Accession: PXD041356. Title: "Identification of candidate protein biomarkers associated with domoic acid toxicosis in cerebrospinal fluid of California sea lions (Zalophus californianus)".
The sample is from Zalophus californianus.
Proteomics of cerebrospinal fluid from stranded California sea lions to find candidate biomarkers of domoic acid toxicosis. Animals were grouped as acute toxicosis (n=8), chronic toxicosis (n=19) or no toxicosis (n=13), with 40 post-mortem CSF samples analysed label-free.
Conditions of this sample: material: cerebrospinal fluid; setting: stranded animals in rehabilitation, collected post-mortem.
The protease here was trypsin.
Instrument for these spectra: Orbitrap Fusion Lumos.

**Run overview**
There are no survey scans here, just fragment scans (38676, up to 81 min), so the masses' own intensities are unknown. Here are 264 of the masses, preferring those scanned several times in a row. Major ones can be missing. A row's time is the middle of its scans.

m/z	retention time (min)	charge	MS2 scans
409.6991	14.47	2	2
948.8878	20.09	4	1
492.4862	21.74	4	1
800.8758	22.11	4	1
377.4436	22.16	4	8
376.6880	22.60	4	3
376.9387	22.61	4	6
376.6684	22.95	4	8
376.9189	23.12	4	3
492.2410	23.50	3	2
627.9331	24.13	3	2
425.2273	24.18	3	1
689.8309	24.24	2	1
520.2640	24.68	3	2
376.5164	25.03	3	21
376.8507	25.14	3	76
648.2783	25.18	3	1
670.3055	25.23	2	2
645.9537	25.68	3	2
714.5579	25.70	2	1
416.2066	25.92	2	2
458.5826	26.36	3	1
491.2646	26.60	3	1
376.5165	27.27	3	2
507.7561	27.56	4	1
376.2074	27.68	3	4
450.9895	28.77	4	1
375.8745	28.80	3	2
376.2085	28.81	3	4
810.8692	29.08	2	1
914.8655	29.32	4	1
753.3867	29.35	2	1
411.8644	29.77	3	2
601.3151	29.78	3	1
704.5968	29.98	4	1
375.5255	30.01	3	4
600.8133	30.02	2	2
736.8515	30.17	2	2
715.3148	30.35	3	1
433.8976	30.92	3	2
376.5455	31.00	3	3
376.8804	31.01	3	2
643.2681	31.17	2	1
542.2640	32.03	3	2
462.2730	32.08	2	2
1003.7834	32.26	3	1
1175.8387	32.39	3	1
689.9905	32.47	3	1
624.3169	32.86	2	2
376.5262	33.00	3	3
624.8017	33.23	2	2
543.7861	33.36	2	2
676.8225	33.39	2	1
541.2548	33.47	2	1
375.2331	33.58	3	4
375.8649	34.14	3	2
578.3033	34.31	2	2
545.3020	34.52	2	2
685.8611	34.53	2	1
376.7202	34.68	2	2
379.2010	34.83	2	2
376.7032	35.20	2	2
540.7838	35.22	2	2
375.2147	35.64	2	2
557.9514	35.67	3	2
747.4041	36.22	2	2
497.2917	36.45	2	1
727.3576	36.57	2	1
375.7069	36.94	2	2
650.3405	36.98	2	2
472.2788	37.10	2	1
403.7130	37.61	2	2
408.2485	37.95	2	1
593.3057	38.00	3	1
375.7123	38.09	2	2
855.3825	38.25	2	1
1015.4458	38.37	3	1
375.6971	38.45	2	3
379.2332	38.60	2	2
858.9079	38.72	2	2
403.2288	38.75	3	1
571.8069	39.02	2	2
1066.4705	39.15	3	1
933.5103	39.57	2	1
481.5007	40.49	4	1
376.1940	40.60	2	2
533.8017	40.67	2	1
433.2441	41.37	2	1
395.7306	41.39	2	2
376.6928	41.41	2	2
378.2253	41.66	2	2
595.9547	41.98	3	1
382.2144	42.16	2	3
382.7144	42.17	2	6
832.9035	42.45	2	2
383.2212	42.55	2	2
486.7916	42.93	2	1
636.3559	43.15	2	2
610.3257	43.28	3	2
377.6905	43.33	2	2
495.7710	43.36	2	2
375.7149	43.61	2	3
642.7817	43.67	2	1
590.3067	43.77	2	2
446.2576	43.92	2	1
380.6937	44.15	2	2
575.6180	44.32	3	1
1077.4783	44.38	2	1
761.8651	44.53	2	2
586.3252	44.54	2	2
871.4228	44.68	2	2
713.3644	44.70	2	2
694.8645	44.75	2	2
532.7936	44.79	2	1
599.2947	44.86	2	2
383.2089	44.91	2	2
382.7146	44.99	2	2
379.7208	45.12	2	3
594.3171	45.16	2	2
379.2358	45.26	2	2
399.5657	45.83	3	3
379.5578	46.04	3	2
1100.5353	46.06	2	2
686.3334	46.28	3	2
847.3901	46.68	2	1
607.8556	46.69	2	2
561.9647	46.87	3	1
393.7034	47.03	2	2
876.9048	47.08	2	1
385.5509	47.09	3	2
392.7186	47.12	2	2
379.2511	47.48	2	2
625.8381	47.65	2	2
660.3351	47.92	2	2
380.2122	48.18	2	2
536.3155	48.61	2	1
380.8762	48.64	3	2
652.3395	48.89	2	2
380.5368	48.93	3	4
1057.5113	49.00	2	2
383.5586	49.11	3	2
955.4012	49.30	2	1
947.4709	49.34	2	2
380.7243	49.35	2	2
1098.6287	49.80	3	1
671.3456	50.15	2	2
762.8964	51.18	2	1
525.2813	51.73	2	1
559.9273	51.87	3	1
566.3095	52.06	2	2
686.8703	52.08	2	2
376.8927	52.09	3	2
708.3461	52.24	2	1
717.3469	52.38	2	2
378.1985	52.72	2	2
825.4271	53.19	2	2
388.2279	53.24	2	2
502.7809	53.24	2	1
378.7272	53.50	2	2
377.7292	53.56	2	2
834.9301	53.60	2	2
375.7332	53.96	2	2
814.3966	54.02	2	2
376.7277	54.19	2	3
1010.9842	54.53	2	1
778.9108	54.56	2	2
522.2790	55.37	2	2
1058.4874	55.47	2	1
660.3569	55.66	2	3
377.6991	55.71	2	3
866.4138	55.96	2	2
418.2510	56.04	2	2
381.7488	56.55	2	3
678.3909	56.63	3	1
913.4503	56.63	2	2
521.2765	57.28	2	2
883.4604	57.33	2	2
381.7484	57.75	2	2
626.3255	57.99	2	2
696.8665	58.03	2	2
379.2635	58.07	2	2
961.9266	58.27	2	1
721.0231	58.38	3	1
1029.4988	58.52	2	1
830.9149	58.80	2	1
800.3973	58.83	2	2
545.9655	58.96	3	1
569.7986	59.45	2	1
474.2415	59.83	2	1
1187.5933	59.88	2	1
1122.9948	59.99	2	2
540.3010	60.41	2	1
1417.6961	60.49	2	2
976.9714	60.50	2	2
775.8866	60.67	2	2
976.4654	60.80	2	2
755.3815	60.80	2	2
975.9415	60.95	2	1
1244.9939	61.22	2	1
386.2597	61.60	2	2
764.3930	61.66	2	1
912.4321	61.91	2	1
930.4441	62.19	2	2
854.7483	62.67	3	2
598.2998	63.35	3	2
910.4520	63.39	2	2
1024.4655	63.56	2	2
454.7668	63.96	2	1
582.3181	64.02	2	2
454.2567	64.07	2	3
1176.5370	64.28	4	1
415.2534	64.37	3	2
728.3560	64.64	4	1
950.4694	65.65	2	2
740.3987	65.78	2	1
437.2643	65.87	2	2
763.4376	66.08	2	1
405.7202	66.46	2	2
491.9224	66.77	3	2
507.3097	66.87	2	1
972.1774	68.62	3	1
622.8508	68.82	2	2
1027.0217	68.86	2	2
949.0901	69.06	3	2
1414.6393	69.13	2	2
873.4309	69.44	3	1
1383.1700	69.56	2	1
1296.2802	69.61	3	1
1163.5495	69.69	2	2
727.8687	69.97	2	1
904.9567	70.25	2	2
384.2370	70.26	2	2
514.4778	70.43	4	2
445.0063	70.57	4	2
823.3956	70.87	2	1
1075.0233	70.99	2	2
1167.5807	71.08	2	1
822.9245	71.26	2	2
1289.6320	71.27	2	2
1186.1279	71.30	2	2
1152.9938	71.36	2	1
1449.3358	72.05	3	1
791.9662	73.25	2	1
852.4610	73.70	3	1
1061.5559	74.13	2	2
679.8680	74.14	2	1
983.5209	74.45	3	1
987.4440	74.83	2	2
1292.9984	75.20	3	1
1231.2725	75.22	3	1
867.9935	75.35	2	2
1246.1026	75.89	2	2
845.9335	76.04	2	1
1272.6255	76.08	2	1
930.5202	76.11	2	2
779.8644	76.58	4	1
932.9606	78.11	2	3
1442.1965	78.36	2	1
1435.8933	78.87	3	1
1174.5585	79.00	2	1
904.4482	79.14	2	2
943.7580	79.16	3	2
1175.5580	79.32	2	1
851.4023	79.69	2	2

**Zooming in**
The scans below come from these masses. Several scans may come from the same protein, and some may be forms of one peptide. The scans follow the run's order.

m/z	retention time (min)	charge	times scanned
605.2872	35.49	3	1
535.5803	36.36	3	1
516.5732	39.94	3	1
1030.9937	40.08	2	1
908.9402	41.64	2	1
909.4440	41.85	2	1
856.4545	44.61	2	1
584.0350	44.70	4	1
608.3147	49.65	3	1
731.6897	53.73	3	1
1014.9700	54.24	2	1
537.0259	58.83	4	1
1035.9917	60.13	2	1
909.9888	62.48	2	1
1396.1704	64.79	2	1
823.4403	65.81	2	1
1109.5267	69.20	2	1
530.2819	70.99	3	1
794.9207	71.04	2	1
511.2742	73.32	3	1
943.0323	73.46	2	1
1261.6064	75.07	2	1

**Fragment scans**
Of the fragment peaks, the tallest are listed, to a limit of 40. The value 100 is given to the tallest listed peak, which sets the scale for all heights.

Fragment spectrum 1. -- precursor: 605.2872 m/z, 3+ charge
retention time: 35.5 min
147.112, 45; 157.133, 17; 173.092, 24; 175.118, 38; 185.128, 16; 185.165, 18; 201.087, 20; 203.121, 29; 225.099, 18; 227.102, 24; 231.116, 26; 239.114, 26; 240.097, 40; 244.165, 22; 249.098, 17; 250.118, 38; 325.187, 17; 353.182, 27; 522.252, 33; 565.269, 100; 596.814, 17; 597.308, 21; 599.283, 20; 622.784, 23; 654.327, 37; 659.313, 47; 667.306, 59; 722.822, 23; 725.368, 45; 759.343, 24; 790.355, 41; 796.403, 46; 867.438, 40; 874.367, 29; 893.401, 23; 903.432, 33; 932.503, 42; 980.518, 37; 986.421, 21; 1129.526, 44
Peak labels:
y1 +K	147.112
y5	522.252
y6 +H	659.313
y7 +M	790.355
y8 +L	903.432
y10 +PE	1129.526
y10^2	565.269
y11^2 +D	622.784
y13^2 +AE	722.822
b2-H2O	239.114
b2-NH3	240.097
b3-NH3	353.182
b6-H2O	667.306
b8-H2O	893.401
precursor-H2O^3	599.283
int IA-CO	157.133
int AE-CO	173.092
int IA	185.128
int AE	201.087
int HS	225.099
int PE	227.102
Putative peptide: QQIAEDPELMHSSSNK
Match confidence: 0.99
Alternative assignments: none
Source protein: Ras-related protein Rab-23 (RAB23, A0A6J2DS64)

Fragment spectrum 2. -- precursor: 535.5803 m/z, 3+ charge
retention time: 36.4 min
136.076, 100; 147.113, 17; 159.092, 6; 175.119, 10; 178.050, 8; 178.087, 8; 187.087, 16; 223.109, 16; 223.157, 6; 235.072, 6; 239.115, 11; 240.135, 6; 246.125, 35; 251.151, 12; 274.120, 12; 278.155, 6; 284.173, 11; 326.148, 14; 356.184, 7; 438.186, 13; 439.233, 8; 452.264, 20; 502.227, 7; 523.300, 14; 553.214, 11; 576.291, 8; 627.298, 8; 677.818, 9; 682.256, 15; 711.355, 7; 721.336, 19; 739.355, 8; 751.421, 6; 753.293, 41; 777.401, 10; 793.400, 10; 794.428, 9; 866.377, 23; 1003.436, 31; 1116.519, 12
Peak labels:
y1 +K	147.113
y2 +M	278.155
y3 +C[+57.0215]	438.186
y4 +D	553.214
y5 +E	682.256
y6 +A	753.293
y7 +L	866.377
y8 +H	1003.436
y8^2	502.227
y9 +L	1116.519
y10^2 +H	627.298
y11^2 +T	677.818
y12^2 +S	721.336
b6	739.355
a2	223.109
int HL-CO	223.157
int TH	239.115
int HL	251.151
int STH	326.148
int STHL	439.233
immonium Y	136.076
Putative peptide: YSTHLHLAEDC[+57.0215]MK
Match confidence: 0.99
Alternative assignments: none
Source protein: Syntaxin-binding protein 1 (STXBP1, A0A6P9FFN3)

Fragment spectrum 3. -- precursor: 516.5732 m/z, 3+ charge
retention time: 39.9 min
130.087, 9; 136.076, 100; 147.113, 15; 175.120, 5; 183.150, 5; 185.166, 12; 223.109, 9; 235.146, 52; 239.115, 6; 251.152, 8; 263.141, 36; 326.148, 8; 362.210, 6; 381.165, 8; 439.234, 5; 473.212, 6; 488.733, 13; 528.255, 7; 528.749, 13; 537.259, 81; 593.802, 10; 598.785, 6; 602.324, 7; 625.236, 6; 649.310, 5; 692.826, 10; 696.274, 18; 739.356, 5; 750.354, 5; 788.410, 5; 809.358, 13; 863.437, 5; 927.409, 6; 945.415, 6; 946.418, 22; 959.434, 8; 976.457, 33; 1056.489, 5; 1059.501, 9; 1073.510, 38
Compared with scan 2, the neutral mass is about 57.02 Da lighter. Recurring here: that scan's b6 and y1. Moved by the same mass: scan 2's y3 to 381.165, y5 to 625.236, y6 to 696.274, y7 to 809.358, y8 to 946.418.
Peak labels:
y1 +K	147.113
y3 +CM	381.165
y5 +ED	625.236
y6 +A	696.274
y7 +L	809.358
y8 +H	946.418
y9 +L	1059.501
y10^2 +H	598.785
y11^2 +T	649.310
y12^2 +S	692.826
b6	739.356
y1-NH3	130.087
a2	223.109
int STH	326.148
int STHL	439.234
immonium Y	136.076
Putative peptide: YSTHLHLAEDCMK
Match confidence: 0.99
Alternative assignments: none
Source protein: Syntaxin-binding protein 1 (STXBP1, A0A6P9FFN3)

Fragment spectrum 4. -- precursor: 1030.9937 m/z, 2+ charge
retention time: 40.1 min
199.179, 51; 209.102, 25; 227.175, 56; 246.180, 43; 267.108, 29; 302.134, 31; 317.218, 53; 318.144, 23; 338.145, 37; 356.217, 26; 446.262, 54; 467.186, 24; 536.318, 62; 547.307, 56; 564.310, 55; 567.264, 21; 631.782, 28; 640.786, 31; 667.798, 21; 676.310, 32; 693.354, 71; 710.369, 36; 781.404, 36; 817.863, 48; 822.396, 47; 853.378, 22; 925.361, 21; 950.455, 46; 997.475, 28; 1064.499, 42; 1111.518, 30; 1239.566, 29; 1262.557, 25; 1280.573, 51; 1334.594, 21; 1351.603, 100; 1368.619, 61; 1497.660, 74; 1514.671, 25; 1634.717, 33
Peak labels:
y2 +VK	246.180
y3 +A	317.218
y4 +E	446.262
y5 +T	547.307
y6 +Y	710.369
y7 +A	781.404
y9 +SE	997.475
y10 +N	1111.518
y11 +Q	1239.566
y12 +E	1368.619
y13 +E	1497.660
y14 +H	1634.717
y14^2	817.863
y15^2 +A	853.378
b2 +LL	227.175
b3 +E	356.217
b5 +AH	564.310
b6 +E	693.354
b7 +E	822.396
b8 +Q	950.455
b9 +N	1064.499
b11 +SE	1280.573
b11^2	640.786
b12 +A	1351.603
b12^2	676.310
b13 +Y	1514.671
b10-H2O^2	567.264
b11-H2O	1262.557
b11-H2O^2	631.782
b12-NH3	1334.594
b12-NH3^2	667.798
a2	199.179
a5	536.318
int AH	209.102
int HE	267.108
int TEA	302.134
int EAH	338.145
int EAHE	467.186
Putative peptide: LLEAHEEQNSEAYTEAVK
Match confidence: 0.99
Alternative assignments: none
Source protein: Beta-soluble NSF attachment protein isoform X1 (NAPB, A0A6J2FHC2)

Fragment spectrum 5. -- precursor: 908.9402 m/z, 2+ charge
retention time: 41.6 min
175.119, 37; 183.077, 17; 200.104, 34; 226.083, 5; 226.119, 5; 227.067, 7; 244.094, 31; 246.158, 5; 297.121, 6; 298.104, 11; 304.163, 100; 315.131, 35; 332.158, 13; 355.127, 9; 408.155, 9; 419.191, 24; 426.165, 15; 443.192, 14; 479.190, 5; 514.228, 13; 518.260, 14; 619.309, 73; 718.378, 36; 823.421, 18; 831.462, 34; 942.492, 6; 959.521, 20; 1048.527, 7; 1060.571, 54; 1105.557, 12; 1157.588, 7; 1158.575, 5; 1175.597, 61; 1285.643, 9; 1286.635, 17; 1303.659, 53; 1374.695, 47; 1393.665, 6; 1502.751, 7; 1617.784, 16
Peak labels:
y1 +R	175.119
y11	1374.695
y12 +Q	1502.751
y13 +D	1617.784
b2 +AQ	200.104
b3 +D	315.131
b4 +Q	443.192
b2-NH3	183.077
b3-H2O	297.121
b3-NH3	298.104
b4-NH3	426.165
Putative peptide: AQDQGEKENPM[+15.9949]RELR
Match confidence: 0.90
Alternative assignments: none
Source protein: Large ribosomal subunit protein uL5 (LOC113931948, A0A6J2EB14)

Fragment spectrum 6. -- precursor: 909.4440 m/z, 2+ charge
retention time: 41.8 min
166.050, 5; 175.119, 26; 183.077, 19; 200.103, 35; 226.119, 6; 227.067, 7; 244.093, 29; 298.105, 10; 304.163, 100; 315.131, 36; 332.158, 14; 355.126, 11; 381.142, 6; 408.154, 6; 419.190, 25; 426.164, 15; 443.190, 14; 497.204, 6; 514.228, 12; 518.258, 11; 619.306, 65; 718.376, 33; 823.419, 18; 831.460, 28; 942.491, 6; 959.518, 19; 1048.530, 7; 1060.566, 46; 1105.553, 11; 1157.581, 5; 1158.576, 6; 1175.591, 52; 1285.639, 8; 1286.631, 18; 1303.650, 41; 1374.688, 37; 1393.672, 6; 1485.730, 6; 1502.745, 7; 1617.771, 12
Peak labels:
y1 +R	175.119
y11	1374.688
y12 +Q	1502.745
y13 +D	1617.771
b2 +AQ	200.103
b3 +D	315.131
b4 +Q	443.190
y12-NH3	1485.730
b2-NH3	183.077
b3-NH3	298.105
b4-NH3	426.164
Putative peptide: AQDQGEKENPM[+15.9949]RELR with an M+1 precursor
Match confidence: 0.60
Alternative assignments: AQDQGEKENP[+15.9949]MRELR with an M+1 precursor 0.15
The peaks do not settle the modification site.
Source protein: Large ribosomal subunit protein uL5 (LOC113931948, A0A6J2EB14), if the peptide is right

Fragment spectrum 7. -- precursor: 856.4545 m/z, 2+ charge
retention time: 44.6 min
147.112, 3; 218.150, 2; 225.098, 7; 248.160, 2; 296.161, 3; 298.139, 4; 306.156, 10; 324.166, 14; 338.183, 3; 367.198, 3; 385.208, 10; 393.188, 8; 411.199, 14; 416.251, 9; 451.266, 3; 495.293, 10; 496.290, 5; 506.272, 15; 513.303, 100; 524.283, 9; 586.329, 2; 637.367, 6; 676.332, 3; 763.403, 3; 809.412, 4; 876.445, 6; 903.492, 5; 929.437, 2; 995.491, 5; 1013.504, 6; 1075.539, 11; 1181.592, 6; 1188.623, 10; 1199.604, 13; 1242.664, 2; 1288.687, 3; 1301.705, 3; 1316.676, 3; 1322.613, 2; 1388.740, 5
Peak labels:
y1 +K	147.112
y2 +A	218.150
y4 +PT	416.251
y5 +P	513.303
y8 +FKD	903.492
y10 +GD	1075.539
y11 +I	1188.623
y12 +L	1301.705
y13 +S	1388.740
y14^2 +H	763.403
b3 +SVH	324.166
b4 +S	411.199
b5 +L	524.283
b6 +I	637.367
b8 +GD	809.412
b11 +FKD	1199.604
y5-H2O	495.293
b3-H2O	306.156
b4-H2O	393.188
b5-H2O	506.272
b11-H2O	1181.592
a5	496.290
int HS	225.098
int PPT	296.161
int HSL	338.183
int PPTA	367.198
int HSLI	451.266
Putative peptide: SVHSLIGDFKDPPTAK
Match confidence: 0.99
Alternative assignments: none
Source protein: Syntaxin-binding protein 1 (STXBP1, A0A6P9FFN3)

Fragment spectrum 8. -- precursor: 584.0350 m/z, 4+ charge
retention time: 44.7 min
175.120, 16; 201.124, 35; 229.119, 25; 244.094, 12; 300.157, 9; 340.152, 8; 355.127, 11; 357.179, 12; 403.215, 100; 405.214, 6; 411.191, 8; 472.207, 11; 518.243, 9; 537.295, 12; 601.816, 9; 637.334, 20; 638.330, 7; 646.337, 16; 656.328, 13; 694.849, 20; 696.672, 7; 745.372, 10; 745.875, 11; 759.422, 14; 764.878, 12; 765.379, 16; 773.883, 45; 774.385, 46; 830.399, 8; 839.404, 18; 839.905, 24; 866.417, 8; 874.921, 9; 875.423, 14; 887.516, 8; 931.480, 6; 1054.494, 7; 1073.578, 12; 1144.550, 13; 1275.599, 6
Peak labels:
y1 +R	175.120
y3 +PM	403.215
y4 +D	518.243
y5 +K	646.337
y6 +I	759.422
y7 +K	887.516
y9 +GE	1073.578
y9^2	537.295
y10^2 +E	601.816
y11^2 +A	637.334
y12^2 +D	694.849
y13^2 +T	745.372
y14^2 +G	773.883
y15^2 +M	839.404
y16^2 +A	874.921
b2 +VE	229.119
b3 +Q	357.179
b4 +D	472.207
b6 +LA	656.328
y14-H2O^2	764.878
y15-H2O^2	830.399
y16-NH3^2	866.417
b3-NH3	340.152
a2	201.124
int QD	244.094
int DLA	300.157
y13^2 iso1	745.875
y14-H2O^2 iso1	765.379
y14^2 iso1	774.385
y15^2 iso1	839.905
y16^2 iso1	875.423
Putative peptide: VEQDLAMGTDAEGEKIKDPMR
Match confidence: 0.99
Alternative assignments: none
Source protein: Syntaxin-binding protein 1 (STXBP1, A0A6P9FFN3)

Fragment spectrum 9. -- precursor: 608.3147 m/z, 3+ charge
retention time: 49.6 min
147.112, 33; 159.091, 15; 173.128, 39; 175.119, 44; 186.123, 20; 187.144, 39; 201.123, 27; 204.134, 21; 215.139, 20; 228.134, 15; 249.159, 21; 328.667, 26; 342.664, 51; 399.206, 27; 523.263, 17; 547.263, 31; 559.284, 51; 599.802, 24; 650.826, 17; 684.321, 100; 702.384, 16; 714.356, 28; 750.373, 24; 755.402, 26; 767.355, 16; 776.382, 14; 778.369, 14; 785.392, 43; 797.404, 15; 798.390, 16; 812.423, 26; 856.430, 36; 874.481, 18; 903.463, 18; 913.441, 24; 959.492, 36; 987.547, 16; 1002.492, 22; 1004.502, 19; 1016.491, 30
Peak labels:
y1 +K	147.112
y2 +G	204.134
y8	750.373
y9 +Y	913.441
b4	547.263
b5 +H	684.321
b5^2	342.664
b6 +I	797.404
b6^2	399.206
y2-H2O	186.123
b11-H2O^2	650.826
int AVG	228.134
Putative peptide: QRFDHILYTGSMAVGK
Match confidence: 0.90
Alternative assignments: none
Source protein: Aldehyde dehydrogenase (ALDH3A2, A0A6J2FPP9)

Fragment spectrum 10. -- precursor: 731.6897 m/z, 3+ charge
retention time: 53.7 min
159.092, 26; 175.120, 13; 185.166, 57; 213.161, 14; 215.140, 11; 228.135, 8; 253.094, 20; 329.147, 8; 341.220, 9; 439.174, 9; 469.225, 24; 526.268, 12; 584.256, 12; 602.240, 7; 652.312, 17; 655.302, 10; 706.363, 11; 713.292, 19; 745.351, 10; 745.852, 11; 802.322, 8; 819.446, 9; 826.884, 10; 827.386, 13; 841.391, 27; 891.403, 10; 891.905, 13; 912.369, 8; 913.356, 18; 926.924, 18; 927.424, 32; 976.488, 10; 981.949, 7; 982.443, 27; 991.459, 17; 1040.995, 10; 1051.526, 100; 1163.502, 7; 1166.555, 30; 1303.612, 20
Peak labels:
y1 +R	175.120
y3 +MY	469.225
y4 +D	584.256
y5 +E	713.292
y6 +K	841.391
y8 +PI	1051.526
y8^2	526.268
y9 +D	1166.555
y10 +H	1303.612
y10^2	652.312
y11^2 +W	745.351
y12^2 +Y	826.884
y13^2 +E	891.403
y14^2 +A	926.924
b2 +LV	213.161
b3 +Q	341.220
y15-H2O^2	981.949
y15-NH3^2	982.443
a2	185.166
int VQ	228.135
int HD	253.094
int QAE	329.147
int WHD	439.174
int YWHD	602.240
immonium W	159.092
y11^2 iso1	745.852
y12^2 iso1	827.386
y13^2 iso1	891.905
y14^2 iso1	927.424
Putative peptide: LVQAEYWHDPIKEDMYR
Match confidence: 0.99
Alternative assignments: none
Source protein: Palmitoyl-protein thioesterase 1 (PPT1, A0A6J2BL30)

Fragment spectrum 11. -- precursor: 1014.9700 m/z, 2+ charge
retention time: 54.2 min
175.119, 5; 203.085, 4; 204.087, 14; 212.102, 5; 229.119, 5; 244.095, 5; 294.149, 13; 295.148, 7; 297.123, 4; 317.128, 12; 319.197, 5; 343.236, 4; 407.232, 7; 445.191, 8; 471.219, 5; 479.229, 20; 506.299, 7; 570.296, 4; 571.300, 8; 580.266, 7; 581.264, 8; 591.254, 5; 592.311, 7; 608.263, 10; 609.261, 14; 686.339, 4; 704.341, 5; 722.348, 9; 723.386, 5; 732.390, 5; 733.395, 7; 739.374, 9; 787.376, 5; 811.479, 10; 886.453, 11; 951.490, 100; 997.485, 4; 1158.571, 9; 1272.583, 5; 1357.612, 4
Peak labels:
y3 +TAK	319.197
y4 +C[+57.0215]	479.229
y5 +I	592.311
y6 +F	739.374
y7 +F	886.453
y10 +GSQ	1158.571
y11 +N	1272.583
b2 +MA	203.085
b3 +N	317.128
b5 +AG	445.191
y6-NH3	722.348
y8-NH3	997.485
Putative peptide: MANAGPNTNGSQFFIC[+57.0215]TAK
Match confidence: 0.99
Alternative assignments: none
Source protein: Peptidyl-prolyl cis-trans isomerase (PPIA, A0A6P9FF12)

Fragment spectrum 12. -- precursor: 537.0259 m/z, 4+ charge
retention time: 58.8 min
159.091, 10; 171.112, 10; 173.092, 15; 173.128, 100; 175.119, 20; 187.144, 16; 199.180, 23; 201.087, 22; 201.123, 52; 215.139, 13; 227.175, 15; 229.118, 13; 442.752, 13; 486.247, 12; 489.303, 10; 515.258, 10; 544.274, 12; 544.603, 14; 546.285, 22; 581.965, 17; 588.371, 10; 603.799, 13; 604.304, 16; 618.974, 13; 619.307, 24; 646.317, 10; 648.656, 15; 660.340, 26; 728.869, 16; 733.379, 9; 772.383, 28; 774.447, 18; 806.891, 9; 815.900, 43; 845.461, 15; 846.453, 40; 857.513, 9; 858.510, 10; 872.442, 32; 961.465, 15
Peak labels: no ion series assigned
Putative peptide: no confident match

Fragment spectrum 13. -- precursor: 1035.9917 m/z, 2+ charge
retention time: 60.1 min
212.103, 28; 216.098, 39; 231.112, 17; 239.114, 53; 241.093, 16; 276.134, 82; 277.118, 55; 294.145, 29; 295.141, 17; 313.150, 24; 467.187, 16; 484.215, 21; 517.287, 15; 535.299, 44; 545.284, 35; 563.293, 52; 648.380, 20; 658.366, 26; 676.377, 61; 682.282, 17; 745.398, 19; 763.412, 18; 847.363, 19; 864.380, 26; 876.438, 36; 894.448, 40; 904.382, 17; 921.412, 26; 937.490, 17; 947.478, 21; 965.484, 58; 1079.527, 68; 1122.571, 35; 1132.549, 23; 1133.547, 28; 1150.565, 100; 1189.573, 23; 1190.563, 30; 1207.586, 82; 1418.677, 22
Peak labels:
y2 +QF	294.145
y8	864.380
y9 +G	921.412
b2 +HT	239.114
b6	563.293
b7 +L	676.377
b8 +S	763.412
b9 +M	894.448
b10 +A	965.484
b11 +N	1079.527
b12 +A	1150.565
b13 +G	1207.586
b15 +PN	1418.677
y2-H2O	276.134
y2-NH3	277.118
y8-NH3	847.363
y9-NH3	904.382
b6-H2O	545.284
b7-H2O	658.366
b8-H2O	745.398
b9-H2O	876.438
b10-H2O	947.478
b12-H2O	1132.549
b12-NH3	1133.547
b13-H2O	1189.573
b13-NH3	1190.563
a6	535.299
a7	648.380
a10	937.490
a12	1122.571
int PN	212.103
int NT	216.098
int PNT-H2O	295.141
int PNT	313.150
int PNTNG	484.215
Putative peptide: HTGPGILSMANAGPNTNGSQF
Match confidence: 0.99
Alternative assignments: none
Source protein: Peptidyl-prolyl cis-trans isomerase (PPIA, A0A6P9FF12)

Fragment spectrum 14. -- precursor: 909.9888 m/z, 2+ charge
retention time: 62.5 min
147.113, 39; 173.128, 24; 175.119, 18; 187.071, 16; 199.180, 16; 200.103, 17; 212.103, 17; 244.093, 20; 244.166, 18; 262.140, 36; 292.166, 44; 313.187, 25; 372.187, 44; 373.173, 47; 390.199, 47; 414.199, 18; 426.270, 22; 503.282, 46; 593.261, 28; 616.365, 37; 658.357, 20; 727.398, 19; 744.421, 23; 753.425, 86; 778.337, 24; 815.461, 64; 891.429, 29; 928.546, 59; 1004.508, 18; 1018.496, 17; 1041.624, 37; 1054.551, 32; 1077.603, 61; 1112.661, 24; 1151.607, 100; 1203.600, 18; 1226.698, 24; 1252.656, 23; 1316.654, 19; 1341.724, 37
Peak labels:
y1 +K	147.113
y2 +D	262.140
y3 +Q	390.199
y4 +I	503.282
y5 +L	616.365
y6 +Q	744.421
y7 +A	815.461
y8 +L	928.546
y9 +L	1041.624
y10 +A	1112.661
y11 +N	1226.698
y12 +D	1341.724
b2 +GE	187.071
b5 +YKD	593.261
b7 +NA	778.337
b8 +L	891.429
b9 +L	1004.508
b11 +AQ	1203.600
y3-H2O	372.187
y3-NH3	373.173
y6-NH3	727.398
int AQ	200.103
int QD	244.093
int YK	292.166
int LAQ	313.187
int DNAL	414.199
int LLAQ	426.270
Putative peptide: GEYKDNALLAQLIQDK
Match confidence: 0.99
Alternative assignments: none
Source protein: Syntaxin-binding protein 1 (STXBP1, A0A6P9FFN3)

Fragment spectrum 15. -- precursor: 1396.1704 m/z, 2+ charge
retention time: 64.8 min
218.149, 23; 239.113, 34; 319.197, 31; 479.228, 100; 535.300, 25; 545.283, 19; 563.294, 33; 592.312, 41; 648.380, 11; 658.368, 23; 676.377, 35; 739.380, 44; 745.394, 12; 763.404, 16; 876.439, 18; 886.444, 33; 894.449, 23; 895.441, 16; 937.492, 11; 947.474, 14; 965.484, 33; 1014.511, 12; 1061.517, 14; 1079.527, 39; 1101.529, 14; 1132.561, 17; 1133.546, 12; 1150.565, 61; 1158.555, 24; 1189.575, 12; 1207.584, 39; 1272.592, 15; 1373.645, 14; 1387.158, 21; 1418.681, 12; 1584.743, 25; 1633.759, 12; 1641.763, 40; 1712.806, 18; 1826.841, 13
Compared with scan 13, this peptide measures about 720.36 Da heavier. The peaks in common include scan 13's b7, b8, b9, b10, b11, b12, b13 and b15. Shifted by that mass: scan 13's y2 to 1014.511 (y8 here), y8 to 1584.743 (y14 here), y9 to 1641.763 (y15 here).
Peak labels:
y2 +AK	218.149
y3 +T	319.197
y4 +C[+57.0215]	479.228
y5 +I	592.312
y6 +F	739.380
y7 +F	886.444
y8 +Q	1014.511
y9 +S	1101.529
y10 +G	1158.555
y11 +N	1272.592
y12 +T	1373.645
y14 +PN	1584.743
y15 +G	1641.763
y16 +A	1712.806
y17 +N	1826.841
b2 +HT	239.113
b6	563.294
b7 +L	676.377
b8 +S	763.404
b9 +M	894.449
b10 +A	965.484
b11 +N	1079.527
b12 +A	1150.565
b13 +G	1207.584
b15 +PN	1418.681
b17 +TN	1633.759
b6-H2O	545.283
b7-H2O	658.368
b8-H2O	745.394
b9-H2O	876.439
b10-H2O	947.474
b11-H2O	1061.517
b12-H2O	1132.561
b12-NH3	1133.546
b13-H2O	1189.575
a6	535.300
a7	648.380
a10	937.492
precursor-H2O^2	1387.158
Putative peptide: HTGPGILSMANAGPNTNGSQFFIC[+57.0215]TAK
Match confidence: 0.99
Alternative assignments: none
Source protein: Peptidyl-prolyl cis-trans isomerase (PPIA, A0A6P9FF12)

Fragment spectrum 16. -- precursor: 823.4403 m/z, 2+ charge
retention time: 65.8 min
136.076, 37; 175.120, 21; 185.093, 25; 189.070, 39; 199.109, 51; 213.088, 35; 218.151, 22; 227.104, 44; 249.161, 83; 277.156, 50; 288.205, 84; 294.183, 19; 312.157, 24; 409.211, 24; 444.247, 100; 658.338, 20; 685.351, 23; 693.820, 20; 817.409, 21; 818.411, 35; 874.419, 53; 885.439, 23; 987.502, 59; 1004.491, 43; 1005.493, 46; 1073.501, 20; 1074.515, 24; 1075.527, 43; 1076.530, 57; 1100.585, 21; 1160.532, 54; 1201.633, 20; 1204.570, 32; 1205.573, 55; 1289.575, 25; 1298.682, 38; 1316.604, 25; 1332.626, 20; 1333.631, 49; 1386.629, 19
Peak labels:
y2 +AK	218.151
y4 +PE	444.247
y6 +VD	658.338
y8 +TD	874.419
y9 +L	987.502
y10 +I	1100.585
y11 +T	1201.633
y12 +P	1298.682
b2 +YI	277.156
a2	249.161
int VDP	312.157
immonium Y	136.076
Putative peptide: YIAPTILTDVDPEAK
Match confidence: 0.99
Alternative assignments: none
Source protein: Aldehyde dehydrogenase (ALDH3A2, A0A6J2FPP9)
Looks chimeric with: MGAPESGMAEYLFDK/2 at m/z 823.37, with b2 189.070, y3 409.211, y7 885.439, y9 1073.501, y10 1160.532, y11 1289.575, y12 1386.629

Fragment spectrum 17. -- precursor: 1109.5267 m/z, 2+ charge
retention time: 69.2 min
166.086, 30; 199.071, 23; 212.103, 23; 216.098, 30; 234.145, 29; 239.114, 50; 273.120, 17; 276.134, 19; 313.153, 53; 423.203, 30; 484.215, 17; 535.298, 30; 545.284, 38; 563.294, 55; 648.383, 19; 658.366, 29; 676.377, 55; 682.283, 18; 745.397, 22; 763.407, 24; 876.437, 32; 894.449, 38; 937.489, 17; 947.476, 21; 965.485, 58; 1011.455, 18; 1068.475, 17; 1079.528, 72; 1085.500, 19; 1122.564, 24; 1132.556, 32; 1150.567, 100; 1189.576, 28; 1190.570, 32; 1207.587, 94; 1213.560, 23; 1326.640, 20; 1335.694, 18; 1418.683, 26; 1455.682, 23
Against scan 13, the neutral mass is about 147.07 Da heavier. Shared peaks include that scan's b7, b8, b9, b10, b11, b12, b13 and b15. Moved by the same mass: that scan's y8 to 1011.455 (y9 here), y9 to 1068.475 (y10 here).
Peak labels:
y1 +F	166.086
y2 +F	313.153
y9	1011.455
y10 +G	1068.475
b2 +HT	239.114
b6	563.294
b7 +L	676.377
b8 +S	763.407
b9 +M	894.449
b10 +A	965.485
b11 +N	1079.528
b12 +A	1150.567
b13 +G	1207.587
b15 +PN	1418.683
y3-H2O	423.203
y6-NH3	682.283
b6-H2O	545.284
b7-H2O	658.366
b8-H2O	745.397
b9-H2O	876.437
b10-H2O	947.476
b12-H2O	1132.556
b13-H2O	1189.576
b13-NH3	1190.570
a6	535.298
a7	648.383
a10	937.489
a12	1122.564
int PN	212.103
int NT	216.098
int TNG	273.120
int QF	276.134
int PNTNG	484.215
Putative peptide: HTGPGILSMANAGPNTNGSQFF
Match confidence: 0.99
Alternative assignments: none
Source protein: Peptidyl-prolyl cis-trans isomerase (PPIA, A0A6P9FF12)

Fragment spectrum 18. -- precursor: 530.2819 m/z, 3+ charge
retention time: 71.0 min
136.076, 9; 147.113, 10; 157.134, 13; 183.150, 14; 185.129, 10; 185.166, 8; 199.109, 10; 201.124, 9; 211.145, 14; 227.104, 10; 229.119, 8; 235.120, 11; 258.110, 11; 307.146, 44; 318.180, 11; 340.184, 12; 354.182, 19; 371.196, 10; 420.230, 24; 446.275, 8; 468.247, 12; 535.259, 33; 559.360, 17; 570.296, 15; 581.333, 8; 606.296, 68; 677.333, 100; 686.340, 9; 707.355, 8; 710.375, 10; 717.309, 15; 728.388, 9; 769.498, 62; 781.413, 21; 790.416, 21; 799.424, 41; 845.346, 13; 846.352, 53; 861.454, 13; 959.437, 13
Peak labels:
y1 +K	147.113
y2 +C[+57.0215]	307.146
y3 +L	420.230
y4 +D	535.259
y5 +A	606.296
y6 +A	677.333
y7 +L	790.416
y8 +A	861.454
b6	728.388
b7 +A	799.424
b4-H2O	468.247
b4-NH3^2	235.120
b5-H2O	581.333
b6-H2O	710.375
b7-H2O	781.413
int AL-CO	157.134
int AL	185.129
int DI-CO	201.124
int DI	229.119
int AAD	258.110
int LAAD	371.196
Putative peptide: EKDILEALAADLC[+57.0215]K
Match confidence: 0.99
Alternative assignments: none
Source protein: Aldehyde dehydrogenase (ALDH3A2, A0A6J2FPP9)

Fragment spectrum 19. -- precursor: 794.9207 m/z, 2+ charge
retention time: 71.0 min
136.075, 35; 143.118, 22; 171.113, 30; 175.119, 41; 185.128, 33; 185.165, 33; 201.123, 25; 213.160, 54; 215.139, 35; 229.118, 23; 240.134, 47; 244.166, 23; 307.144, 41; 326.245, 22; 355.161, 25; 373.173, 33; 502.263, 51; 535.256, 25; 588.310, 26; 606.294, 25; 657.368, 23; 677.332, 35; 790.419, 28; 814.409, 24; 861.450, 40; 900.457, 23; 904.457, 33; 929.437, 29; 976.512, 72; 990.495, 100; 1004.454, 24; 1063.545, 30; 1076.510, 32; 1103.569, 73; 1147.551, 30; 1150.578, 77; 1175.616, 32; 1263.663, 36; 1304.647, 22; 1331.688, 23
The same neutral mass as scan 18, in a different charge state and at about the same time. Recurring here: that scan's y2, y4, y5, y6, y7 and y8.
Peak labels:
y2 +C[+57.0215]K	307.144
y4 +DL	535.256
y5 +A	606.294
y6 +A	677.332
y7 +L	790.419
y8 +A	861.450
y9 +E	990.495
y10 +L	1103.569
y12 +DI	1331.688
b3 +EKD	373.173
b2-H2O	240.134
b3-H2O	355.161
Putative peptide: EKDILEALAADLC[+57.0215]K
Match confidence: 0.99
Alternative assignments: none
Source protein: Aldehyde dehydrogenase (ALDH3A2, A0A6J2FPP9)

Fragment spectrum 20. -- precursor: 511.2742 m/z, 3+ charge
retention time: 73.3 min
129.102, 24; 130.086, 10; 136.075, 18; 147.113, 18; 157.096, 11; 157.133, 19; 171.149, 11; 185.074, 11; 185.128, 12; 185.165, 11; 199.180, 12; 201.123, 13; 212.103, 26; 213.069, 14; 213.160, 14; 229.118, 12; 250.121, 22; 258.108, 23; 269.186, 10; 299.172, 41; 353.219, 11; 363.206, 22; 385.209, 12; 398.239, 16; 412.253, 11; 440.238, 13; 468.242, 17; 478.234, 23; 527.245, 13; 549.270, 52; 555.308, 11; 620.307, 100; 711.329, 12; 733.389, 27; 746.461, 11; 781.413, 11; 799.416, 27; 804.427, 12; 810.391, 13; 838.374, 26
Relative to scan 18, this peptide measures about 57.02 Da lighter. The peaks in common include scan 18's b7 and y1. Moved by the same mass: scan 18's y2 to 250.121, y3 to 363.206, y4 to 478.234, y5 to 549.270, y6 to 620.307.
Peak labels:
y1 +K	147.113
y2 +C	250.121
y3 +L	363.206
y4 +D	478.234
y5 +A	549.270
y6 +A	620.307
y7 +L	733.389
y8 +A	804.427
b7	799.416
y1-H2O	129.102
y1-NH3	130.086
b4-H2O	468.242
b7-H2O	781.413
int AL-CO	157.133
int AL	185.128
int DI-CO	201.123
int DI	229.118
int AAD	258.108
int EALA	385.209
Putative peptide: EKDILEALAADLCK
Match confidence: 0.99
Alternative assignments: none
Source protein: Aldehyde dehydrogenase (ALDH3A2, A0A6J2FPP9)

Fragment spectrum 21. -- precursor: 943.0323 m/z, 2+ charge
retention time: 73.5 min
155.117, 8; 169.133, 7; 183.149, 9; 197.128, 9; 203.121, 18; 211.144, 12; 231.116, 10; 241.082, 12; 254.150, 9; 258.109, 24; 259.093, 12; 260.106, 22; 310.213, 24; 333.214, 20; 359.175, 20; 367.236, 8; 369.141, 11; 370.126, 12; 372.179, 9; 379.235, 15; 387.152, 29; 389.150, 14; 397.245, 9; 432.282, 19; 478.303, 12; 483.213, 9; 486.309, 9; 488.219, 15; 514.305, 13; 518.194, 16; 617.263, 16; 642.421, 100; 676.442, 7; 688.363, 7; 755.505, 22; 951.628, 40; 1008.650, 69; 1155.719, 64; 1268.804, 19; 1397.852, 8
Peak labels:
y3 +SVK	333.214
y4 +V	432.282
y6 +PI	642.421
y7 +L	755.505
y9 +PV	951.628
y10 +G	1008.650
y11 +F	1155.719
y12 +I	1268.804
y13 +E	1397.852
b2 +VM	231.116
b3 +Q	359.175
b4 +E	488.219
b5 +E	617.263
a2	203.121
int PV-CO	169.133
int LP-CO	183.149
int PV	197.128
int LP	211.144
int EE-H2O	241.082
int GPV	254.150
int QE	258.109
int EE	259.093
int MQ	260.106
int PVL	310.213
int GPVL	367.236
int QEE-H2O	369.141
int EEI	372.179
int QEE	387.152
int MQE	389.150
int PIVS	397.245
int MQEE	518.194
Putative peptide: VMQEEIFGPVLPIVSVK
Match confidence: 0.99
Alternative assignments: none
Source protein: Aldehyde dehydrogenase (ALDH3A2, A0A6J2FPP9)

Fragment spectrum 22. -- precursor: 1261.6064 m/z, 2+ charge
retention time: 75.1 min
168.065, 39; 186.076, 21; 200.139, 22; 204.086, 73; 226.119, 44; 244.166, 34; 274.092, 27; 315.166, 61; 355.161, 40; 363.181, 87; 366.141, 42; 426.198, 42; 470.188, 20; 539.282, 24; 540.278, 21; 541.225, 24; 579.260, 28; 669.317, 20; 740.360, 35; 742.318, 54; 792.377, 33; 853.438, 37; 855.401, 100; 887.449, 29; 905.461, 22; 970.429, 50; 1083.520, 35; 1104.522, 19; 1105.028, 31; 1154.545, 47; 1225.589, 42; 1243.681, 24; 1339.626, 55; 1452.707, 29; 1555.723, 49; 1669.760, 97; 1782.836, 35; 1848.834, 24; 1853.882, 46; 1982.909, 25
Peak labels:
y3 +MGR	363.181
y5 +TD	579.260
y6 +Y	742.318
y7 +I	855.401
y8 +D	970.429
y9 +I	1083.520
y10 +A	1154.545
y11 +A	1225.589
y12 +N	1339.626
y13 +L	1452.707
y14 +C	1555.723
y15 +N	1669.760
y16 +I	1782.836
y17 +A	1853.882
y18 +E	1982.909
y20^2 +PQ	1104.522
b2 +KA	200.139
b3 +D	315.166
b5 +PQ	540.278
b6 +E	669.317
b7 +A	740.360
b8 +I	853.438
int PQ	226.119
int PQE	355.161
int PQEA	426.198
int DPQE	470.188
int PQEAI	539.282
y20^2 iso1	1105.028
Putative peptide: KADPQEAINCLNAAIDIYTDMGR
Match confidence: 0.99
Alternative assignments: none
Source protein: Beta-soluble NSF attachment protein isoform X1 (NAPB, A0A6J2FHC2)

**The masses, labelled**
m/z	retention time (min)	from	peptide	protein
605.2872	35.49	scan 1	QQIAEDPELMHSSSNK	RAB23
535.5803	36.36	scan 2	YSTHLHLAEDC[+57.0215]MK	STXBP1
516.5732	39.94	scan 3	YSTHLHLAEDCMK	STXBP1
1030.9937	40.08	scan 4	LLEAHEEQNSEAYTEAVK	NAPB
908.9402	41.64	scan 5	AQDQGEKENPM[+15.9949]RELR	Large ribosomal subunit protein uL5 (A0A6J2EB14)
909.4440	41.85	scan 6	AQDQGEKENPM[+15.9949]RELR with an M+1 precursor (uncertain)	Large ribosomal subunit protein uL5 (A0A6J2EB14), if the peptide is right
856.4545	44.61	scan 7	SVHSLIGDFKDPPTAK	STXBP1
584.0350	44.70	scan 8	VEQDLAMGTDAEGEKIKDPMR	STXBP1
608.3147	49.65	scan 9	QRFDHILYTGSMAVGK	ALDH3A2
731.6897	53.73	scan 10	LVQAEYWHDPIKEDMYR	PPT1
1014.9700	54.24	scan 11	MANAGPNTNGSQFFIC[+57.0215]TAK	PPIA
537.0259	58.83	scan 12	no label	-
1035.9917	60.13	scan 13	HTGPGILSMANAGPNTNGSQF	PPIA
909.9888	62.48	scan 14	GEYKDNALLAQLIQDK	STXBP1
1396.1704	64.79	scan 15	HTGPGILSMANAGPNTNGSQFFIC[+57.0215]TAK	PPIA
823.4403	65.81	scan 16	YIAPTILTDVDPEAK	ALDH3A2
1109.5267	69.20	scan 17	HTGPGILSMANAGPNTNGSQFF	PPIA
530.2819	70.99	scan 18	EKDILEALAADLC[+57.0215]K	ALDH3A2
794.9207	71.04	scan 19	EKDILEALAADLC[+57.0215]K	ALDH3A2
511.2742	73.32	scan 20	EKDILEALAADLCK	ALDH3A2
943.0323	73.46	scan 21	VMQEEIFGPVLPIVSVK	ALDH3A2
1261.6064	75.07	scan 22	KADPQEAINCLNAAIDIYTDMGR	NAPB

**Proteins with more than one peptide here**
- Scans 2, 3, 7, 8 and 14: 4 peptides of Syntaxin-binding protein 1 (STXBP1, A0A6P9FFN3). These scans cover residues 83-98, 193-208, 344-356 and 368-388 of its 603 residues.
- Scans 4 and 22: 2 peptides of Beta-soluble NSF attachment protein isoform X1 (NAPB, A0A6J2FHC2). These scans cover residues 94-116 and 247-264 of its 298 residues.
- Scans 9, 16, 18, 19, 20 and 21: 4 peptides of Aldehyde dehydrogenase (ALDH3A2, A0A6J2FPP9). These scans cover residues 38-51, 176-191 and 312-343 of its 556 residues.
- Scans 11, 13, 15 and 17: 4 peptides of Peptidyl-prolyl cis-trans isomerase (PPIA, A0A6P9FF12). These scans cover residues 92-118 of its 164 residues.